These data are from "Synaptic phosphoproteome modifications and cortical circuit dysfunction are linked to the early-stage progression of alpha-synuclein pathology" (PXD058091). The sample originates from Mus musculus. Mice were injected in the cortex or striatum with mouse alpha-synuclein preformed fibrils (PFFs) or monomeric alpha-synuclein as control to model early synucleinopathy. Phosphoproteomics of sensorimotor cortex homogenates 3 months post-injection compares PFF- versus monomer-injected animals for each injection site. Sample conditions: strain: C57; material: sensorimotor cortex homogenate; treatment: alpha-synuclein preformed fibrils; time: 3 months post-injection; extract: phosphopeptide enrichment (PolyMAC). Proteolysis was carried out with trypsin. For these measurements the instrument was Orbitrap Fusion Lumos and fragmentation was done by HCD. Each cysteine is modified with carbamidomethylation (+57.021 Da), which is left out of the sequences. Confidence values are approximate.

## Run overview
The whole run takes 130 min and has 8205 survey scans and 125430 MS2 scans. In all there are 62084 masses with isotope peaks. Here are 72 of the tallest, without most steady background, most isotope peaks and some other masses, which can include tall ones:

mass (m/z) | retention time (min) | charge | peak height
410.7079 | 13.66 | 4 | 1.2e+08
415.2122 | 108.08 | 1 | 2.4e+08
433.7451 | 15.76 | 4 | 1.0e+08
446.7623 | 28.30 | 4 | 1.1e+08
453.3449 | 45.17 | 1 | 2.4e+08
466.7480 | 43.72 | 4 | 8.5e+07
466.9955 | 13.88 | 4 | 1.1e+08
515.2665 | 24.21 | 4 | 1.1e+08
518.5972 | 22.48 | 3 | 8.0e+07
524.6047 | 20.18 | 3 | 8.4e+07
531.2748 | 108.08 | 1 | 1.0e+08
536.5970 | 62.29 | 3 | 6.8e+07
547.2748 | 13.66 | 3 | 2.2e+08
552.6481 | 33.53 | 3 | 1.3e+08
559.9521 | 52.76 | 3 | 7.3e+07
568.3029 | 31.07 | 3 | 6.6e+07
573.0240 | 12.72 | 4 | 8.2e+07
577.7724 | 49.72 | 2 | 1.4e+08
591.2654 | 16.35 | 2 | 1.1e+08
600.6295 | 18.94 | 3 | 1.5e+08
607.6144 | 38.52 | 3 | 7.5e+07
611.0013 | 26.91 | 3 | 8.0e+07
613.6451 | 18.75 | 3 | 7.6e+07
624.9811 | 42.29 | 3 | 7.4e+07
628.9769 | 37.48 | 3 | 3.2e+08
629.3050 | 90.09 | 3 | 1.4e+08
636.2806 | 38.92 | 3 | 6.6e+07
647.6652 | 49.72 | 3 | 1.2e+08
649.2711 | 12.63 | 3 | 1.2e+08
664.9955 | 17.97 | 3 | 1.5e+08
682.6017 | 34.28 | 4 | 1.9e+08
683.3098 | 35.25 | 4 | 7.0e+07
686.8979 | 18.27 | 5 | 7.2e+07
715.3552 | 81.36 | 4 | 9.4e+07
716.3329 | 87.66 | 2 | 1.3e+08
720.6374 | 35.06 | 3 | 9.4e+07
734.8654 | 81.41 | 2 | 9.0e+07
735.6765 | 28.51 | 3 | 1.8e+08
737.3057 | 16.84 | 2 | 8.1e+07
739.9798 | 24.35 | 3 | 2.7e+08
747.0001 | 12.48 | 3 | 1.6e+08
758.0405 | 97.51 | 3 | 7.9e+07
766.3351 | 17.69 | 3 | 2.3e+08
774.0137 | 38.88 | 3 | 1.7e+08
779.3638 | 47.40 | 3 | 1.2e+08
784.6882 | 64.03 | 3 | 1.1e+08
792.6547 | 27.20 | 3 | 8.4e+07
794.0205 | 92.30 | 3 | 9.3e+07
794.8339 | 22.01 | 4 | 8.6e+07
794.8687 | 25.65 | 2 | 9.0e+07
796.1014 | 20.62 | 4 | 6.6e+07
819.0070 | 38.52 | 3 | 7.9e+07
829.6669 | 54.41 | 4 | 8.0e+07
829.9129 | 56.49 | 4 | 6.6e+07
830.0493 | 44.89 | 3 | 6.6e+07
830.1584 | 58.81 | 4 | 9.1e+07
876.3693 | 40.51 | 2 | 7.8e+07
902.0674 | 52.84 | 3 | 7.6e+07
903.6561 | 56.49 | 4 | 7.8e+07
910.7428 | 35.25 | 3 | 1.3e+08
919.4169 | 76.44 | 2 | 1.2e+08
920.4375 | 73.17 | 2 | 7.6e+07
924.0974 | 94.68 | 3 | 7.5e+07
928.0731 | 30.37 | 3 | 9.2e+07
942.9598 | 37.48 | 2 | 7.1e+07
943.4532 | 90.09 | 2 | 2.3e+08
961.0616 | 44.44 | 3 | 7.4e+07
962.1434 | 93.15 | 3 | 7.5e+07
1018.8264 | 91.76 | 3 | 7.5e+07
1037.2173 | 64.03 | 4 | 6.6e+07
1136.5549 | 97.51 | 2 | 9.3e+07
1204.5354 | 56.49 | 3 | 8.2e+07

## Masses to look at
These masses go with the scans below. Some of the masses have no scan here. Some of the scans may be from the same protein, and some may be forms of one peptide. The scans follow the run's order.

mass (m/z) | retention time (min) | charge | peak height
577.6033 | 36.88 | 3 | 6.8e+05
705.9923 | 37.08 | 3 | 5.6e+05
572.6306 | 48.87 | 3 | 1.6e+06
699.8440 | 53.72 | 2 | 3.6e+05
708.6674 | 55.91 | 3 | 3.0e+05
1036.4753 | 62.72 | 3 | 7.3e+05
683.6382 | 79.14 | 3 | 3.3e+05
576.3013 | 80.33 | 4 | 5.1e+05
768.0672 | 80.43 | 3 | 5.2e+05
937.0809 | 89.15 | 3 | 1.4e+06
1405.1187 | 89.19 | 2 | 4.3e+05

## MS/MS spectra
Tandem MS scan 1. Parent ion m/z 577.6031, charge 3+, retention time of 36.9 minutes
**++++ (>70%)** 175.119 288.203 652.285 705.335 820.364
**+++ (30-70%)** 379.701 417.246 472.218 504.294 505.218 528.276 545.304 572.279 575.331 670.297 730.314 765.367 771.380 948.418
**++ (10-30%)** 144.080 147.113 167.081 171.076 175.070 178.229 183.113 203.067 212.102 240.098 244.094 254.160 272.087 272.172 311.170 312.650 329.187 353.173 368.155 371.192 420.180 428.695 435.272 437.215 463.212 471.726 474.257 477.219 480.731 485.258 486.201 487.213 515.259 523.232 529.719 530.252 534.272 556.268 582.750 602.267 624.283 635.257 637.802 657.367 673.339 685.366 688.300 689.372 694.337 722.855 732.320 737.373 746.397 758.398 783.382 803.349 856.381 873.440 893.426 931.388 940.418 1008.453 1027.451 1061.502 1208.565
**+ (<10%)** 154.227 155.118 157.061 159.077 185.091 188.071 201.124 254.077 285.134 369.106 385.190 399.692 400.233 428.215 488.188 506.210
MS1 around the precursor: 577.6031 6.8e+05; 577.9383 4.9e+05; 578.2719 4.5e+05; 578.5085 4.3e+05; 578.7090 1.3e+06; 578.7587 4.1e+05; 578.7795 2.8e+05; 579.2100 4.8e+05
Call: EQQHFLQDCQELR
Confidence: 0.99
Peak assignments:
175.119  y1+
288.203  y2+
417.246  y3+
545.304  y4+
705.335  y5+
353.173  y5++
820.364  y6+
948.418  y7+
1061.502  y8+
1208.565  y9+
523.232  b4+
670.297  b5+
783.382  b6+
528.276  y4-NH3+
688.300  y5-NH3+
803.349  y6-NH3+
931.388  y7-NH3+
240.098  b2-H2O+
368.155  b3-H2O+
505.218  b4-H2O+
652.285  b5-H2O+
765.367  b6-H2O+
893.426  b7-H2O+
1008.453  b8-H2O+
244.094  int. QD
285.134  int. HF
371.192  int. QEL

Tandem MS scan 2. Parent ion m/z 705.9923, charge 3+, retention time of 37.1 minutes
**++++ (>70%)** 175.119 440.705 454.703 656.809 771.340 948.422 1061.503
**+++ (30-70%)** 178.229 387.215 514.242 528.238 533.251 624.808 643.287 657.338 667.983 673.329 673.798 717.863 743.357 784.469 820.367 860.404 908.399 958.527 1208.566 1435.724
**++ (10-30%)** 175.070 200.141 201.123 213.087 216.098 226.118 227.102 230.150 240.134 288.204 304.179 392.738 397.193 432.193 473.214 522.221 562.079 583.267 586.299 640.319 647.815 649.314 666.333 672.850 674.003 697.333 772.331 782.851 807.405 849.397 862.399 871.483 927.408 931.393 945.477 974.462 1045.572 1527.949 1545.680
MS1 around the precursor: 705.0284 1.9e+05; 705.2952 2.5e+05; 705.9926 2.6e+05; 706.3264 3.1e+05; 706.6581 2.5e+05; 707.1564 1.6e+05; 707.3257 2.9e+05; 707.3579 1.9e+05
Compared with scan 1, this peptide measures about 385.17 Da heavier. Shared peaks include scan 1's y1+, y2+, y6+, y7+, y8+ and y9+. Moved by the same mass: scan 1's b4+ to 908.399 (b7+ here).
Call: DNREQQHFLQDCQELR
Confidence: 0.99
Peak assignments:
175.119  y1+
288.204  y2+
820.367  y6+
948.422  y7+
1061.503  y8+
1208.566  y9+
673.329  y10++
643.287  b5+
771.340  b6+
908.399  b7+
454.703  b7++
528.238  b8++
931.393  y7-NH3+

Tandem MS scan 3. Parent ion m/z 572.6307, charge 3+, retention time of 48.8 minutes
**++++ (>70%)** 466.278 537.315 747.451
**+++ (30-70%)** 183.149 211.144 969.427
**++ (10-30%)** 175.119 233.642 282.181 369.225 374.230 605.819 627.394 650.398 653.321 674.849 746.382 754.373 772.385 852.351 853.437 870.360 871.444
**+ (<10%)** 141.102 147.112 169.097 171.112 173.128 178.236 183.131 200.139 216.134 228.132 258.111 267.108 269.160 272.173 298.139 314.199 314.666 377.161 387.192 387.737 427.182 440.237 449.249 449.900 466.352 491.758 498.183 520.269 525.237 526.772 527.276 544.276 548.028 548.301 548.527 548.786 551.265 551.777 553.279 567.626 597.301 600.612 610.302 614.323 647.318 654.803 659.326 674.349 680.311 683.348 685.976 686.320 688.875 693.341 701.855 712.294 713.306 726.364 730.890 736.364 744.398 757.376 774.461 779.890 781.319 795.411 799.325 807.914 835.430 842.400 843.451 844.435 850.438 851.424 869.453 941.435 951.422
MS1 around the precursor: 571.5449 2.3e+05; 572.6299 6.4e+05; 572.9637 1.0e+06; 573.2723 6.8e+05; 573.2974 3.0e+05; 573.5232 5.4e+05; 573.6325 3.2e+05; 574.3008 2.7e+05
Call: KTSS[Phospho]LDSAVPIAPPPR
Confidence: 0.50
Runners-up: KT[Phospho]SSLDSAVPIAPPPR (0.25); KTS[Phospho]SLDSAVPIAPPPR (0.20)
The fragments leave the site open.
Peak assignments, assuming the first:
175.119  y1+
272.173  y2+
369.225  y3+
466.278  y4+
233.642  y4++
537.315  y5+
269.160  y5++
650.398  y6+
747.451  y7+
374.230  y7++
712.294  b6+
799.325  b7+
870.360  b8+
969.427  b9+
449.249  y4-NH3+
614.323  b6-H3PO4+
781.319  b7-H2O+
772.385  b8-H3PO4+
852.351  b8-H2O+
871.444  b9-H3PO4+
951.422  b9-H2O+
525.237  b10-NH3++
941.435  a9+
141.102  int. AP-CO
169.097  int. AP
171.112  int. AV
183.149  int. PI-CO
211.144  int. PI
282.181  int. PIA

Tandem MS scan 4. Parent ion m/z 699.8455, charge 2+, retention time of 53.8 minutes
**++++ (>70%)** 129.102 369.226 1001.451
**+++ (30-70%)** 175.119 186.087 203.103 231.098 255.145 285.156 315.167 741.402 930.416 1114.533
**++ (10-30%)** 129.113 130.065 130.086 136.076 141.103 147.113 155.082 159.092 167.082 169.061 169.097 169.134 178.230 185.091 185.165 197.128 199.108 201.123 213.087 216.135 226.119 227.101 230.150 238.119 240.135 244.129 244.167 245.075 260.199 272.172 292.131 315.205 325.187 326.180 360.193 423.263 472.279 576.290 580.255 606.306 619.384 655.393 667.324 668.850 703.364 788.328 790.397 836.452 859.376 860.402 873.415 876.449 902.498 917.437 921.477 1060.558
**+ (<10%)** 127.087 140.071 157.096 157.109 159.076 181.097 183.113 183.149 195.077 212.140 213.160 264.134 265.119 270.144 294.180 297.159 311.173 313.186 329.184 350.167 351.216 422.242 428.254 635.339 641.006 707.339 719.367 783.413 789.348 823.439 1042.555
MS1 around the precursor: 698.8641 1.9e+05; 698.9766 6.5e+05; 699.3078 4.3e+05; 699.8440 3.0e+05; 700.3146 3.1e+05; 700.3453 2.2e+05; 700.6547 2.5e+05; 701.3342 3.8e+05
Call: GQVLAAAY[Phospho]ELQR
Confidence: 0.99
Peak assignments:
175.119  y1+
788.328  y5+
859.376  y6+
930.416  y7+
1001.451  y8+
1114.533  y9+
186.087  b2+
285.156  b3+
157.109  y1-H2O+
169.061  b2-NH3+
129.113  imm(R)
136.076  imm(Y)

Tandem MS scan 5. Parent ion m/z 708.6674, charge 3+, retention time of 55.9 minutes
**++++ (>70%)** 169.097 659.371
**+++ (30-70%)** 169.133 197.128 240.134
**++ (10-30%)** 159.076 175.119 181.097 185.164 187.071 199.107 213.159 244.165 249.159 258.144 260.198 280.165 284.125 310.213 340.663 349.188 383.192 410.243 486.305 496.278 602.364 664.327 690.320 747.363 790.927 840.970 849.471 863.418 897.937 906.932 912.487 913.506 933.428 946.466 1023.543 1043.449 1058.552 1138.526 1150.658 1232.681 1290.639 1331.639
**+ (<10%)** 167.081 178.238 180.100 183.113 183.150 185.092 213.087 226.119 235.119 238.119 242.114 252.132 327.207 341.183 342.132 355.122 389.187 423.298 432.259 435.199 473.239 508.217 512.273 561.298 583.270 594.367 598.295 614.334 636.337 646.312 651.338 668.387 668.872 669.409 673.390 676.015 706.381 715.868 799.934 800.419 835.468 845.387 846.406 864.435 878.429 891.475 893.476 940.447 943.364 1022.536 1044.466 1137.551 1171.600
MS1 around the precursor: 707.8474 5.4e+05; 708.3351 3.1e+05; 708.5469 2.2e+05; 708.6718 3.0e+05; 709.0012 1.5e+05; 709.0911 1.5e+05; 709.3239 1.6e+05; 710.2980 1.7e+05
Call: LVSS[Phospho]PEVGHDEFSTQALAR picked at isotope +1
Confidence: 0.70
Runners-up: LVS[Phospho]SPEVGHDEFSTQALAR picked at isotope +1 (0.05)
The fragments leave the site open.
Peak assignments, assuming the first:
175.119  y1+
659.371  y6+
893.476  y8+
1022.536  y9+
1137.551  y10+
1331.639  y12+
715.868  y13++
213.159  b2+
863.418  y16-H3PO4++
906.932  y17-H3PO4++
185.164  a2+
1023.543  y9+ M+1

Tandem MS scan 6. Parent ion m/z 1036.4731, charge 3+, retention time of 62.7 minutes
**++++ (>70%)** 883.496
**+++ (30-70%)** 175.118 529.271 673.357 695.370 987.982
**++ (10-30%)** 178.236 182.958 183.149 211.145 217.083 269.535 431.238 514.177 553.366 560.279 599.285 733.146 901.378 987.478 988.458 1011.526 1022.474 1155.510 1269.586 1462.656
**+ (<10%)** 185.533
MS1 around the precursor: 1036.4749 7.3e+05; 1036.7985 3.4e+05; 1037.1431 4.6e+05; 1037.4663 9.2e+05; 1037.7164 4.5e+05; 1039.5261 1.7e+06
Call: LPPSTQAPS[Phospho]VN[Deamidated]GVCTDTDSSQPLLEQQR picked at isotope +1
Confidence: 0.65
Runners-up: LPPSTQAPSVNGVCTDTDS[Phospho]SQPLLEQQR picked at isotope +2 (0.10); LPPSTQAPSVNGVCTDTDSS[Phospho]QPLLEQQR picked at isotope +2 (0.05)
Peak assignments, assuming the first:
175.118  y1+
431.238  y3+
560.279  y4+
673.357  y5+
883.496  y7+
211.145  b2+
695.370  b7+
1155.510  b11-H2O+
183.149  a2+
217.083  int. TD

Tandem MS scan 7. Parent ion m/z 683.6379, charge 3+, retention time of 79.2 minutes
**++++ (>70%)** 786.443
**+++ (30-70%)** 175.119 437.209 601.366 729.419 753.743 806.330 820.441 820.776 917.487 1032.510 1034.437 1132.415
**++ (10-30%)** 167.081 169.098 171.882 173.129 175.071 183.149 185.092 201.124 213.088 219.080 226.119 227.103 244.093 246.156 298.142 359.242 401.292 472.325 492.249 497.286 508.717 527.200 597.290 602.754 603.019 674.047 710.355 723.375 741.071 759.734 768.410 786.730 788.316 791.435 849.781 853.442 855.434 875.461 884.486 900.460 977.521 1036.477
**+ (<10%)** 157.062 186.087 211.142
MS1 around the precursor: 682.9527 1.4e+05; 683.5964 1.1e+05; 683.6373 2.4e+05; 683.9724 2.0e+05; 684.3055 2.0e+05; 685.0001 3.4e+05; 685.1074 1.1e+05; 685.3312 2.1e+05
Call: ADRFS[Phospho]SCIDMGQELLAR
Confidence: 0.60
Runners-up: ADRFSS[Phospho]CIDMGQELLAR (0.35)
The fragments leave the site open.
Peak assignments, assuming the first:
175.119  y1+
246.156  y2+
359.242  y3+
472.325  y4+
601.366  y5+
729.419  y6+
786.443  y7+
917.487  y8+
1032.510  y9+
1132.415  b9+
900.460  y8-NH3+
806.330  b7-H3PO4+
1034.437  b9-H3PO4+

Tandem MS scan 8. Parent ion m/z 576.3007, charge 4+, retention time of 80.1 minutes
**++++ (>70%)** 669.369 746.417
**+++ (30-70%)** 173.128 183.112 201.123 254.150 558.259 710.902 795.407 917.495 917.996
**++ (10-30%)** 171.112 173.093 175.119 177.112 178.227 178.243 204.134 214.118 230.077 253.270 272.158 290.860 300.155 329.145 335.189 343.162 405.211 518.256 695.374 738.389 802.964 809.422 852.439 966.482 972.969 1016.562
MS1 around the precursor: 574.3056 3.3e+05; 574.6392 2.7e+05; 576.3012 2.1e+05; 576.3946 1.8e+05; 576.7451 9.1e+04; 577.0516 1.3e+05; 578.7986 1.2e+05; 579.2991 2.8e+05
Call: VTAVNDIAEQLLKAS[Phospho]PPGKDR
Confidence: 0.99
Peak assignments:
175.119  y1+
669.369  y6+
335.189  y6++
518.256  y9++
695.374  y12++
795.407  y14++
966.482  y17++
201.123  b2+
272.158  b3+
738.389  y7-H3PO4+
809.422  y8-H3PO4+
405.211  y8-H3PO4++
710.902  y13-H3PO4++
746.417  y14-H3PO4++
802.964  y15-H3PO4++
917.495  y17-H3PO4++
183.112  b2-H2O+
254.150  b3-H2O+
173.128  a2+
171.112  int. AV
173.093  int. TA
214.118  int. VN
230.077  int. ND
300.155  int. DIA
329.145  int. VND
343.162  int. NDI
917.996  y17-H3PO4++ M+1

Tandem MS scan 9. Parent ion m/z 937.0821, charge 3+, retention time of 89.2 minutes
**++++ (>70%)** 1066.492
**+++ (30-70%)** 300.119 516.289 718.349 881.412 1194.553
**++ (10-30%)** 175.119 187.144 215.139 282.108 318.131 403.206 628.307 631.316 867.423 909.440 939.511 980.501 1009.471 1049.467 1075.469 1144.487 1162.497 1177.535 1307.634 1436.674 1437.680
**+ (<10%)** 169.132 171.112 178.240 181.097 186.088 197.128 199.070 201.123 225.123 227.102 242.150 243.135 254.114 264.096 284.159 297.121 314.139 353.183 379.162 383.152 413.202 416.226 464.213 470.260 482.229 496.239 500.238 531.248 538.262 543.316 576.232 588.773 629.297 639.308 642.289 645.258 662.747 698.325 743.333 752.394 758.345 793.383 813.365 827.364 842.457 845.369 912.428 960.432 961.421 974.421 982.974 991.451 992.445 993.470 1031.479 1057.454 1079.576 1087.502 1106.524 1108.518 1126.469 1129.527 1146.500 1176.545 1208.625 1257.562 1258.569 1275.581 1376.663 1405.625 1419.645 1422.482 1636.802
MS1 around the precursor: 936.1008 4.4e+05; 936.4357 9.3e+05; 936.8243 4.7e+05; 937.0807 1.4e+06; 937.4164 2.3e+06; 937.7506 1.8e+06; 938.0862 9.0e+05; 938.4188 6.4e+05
Call: [Acetyl]-SSTLS[Phospho]PTDFDSLEIQGQYSDINNR
Confidence: 0.85
Runners-up: [Acetyl]-SSTLSPT[Phospho]DFDSLEIQGQYSDINNR (0.05)
The fragments leave the site open.
Peak assignments, assuming the first:
175.119  y1+
403.206  y3+
516.289  y4+
631.316  y5+
718.349  y6+
881.412  y7+
1009.471  y8+
1066.492  y9+
1194.553  y10+
1307.634  y11+
1436.674  y12+
1636.802  y14+
318.131  b3+
991.451  y8-H2O+
992.445  y8-NH3+
1049.467  y9-NH3+
1176.545  y10-H2O+
1177.535  y10-NH3+
588.773  y10-H2O++
1419.645  y12-NH3+
199.070  b2-H2O+
300.119  b3-H2O+
413.202  b4-H2O+
500.238  b5-H3PO4+
813.365  b8-H3PO4+
960.432  b9-H3PO4+
1075.469  b10-H3PO4+
1162.497  b11-H3PO4+
1275.581  b12-H3PO4+
186.088  int. QG
187.144  int. TL-CO
197.128  int. TL-H2O
201.123  int. SL
215.139  int. TL
225.123  int. LE-H2O
242.150  int. IQ
243.135  int. LE
379.162  int. QYS
576.232  int. PTDFD
1437.680  y12+ M+1

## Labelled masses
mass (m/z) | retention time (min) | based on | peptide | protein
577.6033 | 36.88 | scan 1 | EQQHFLQDCQELR | Sptbn2
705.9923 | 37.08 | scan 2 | DNREQQHFLQDCQELR | Sptbn2
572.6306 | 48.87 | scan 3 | KTSS[Phospho]LDSAVPIAPPPR (site uncertain) | Sh3rf1
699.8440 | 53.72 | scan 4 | GQVLAAAY[Phospho]ELQR | Sptbn2
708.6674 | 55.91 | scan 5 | LVSS[Phospho]PEVGHDEFSTQALAR picked at isotope +1 (uncertain) | Sptbn2, if the peptide is right
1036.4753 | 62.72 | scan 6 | LPPSTQAPS[Phospho]VN[Deamidated]GVCTDTDSSQPLLEQQR picked at isotope +1 (uncertain) | Sptbn2, if the peptide is right
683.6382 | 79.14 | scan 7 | ADRFS[Phospho]SCIDMGQELLAR (site uncertain) | Sptbn2
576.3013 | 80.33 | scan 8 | VTAVNDIAEQLLKAS[Phospho]PPGKDR | Sptbn2
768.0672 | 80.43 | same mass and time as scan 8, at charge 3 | VTAVNDIAEQLLKAS[Phospho]PPGKDR | Sptbn2
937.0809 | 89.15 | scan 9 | [Acetyl]-SSTLS[Phospho]PTDFDSLEIQGQYSDINNR (site uncertain) | Sptbn2
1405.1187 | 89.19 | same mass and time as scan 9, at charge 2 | [Acetyl]-SSTLS[Phospho]PTDFDSLEIQGQYSDINNR (site uncertain) | Sptbn2

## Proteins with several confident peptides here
- Scans 1, 2, 4, 7, 8 and 9: 6 peptides of Spectrin beta chain (Sptbn2, Q68FG2). These scans cover residues 2-25, 908-928, 1276-1291, 1794-1805 and 1960-1976 of its 2388 residues. Scans 5 and 6 may belong here too.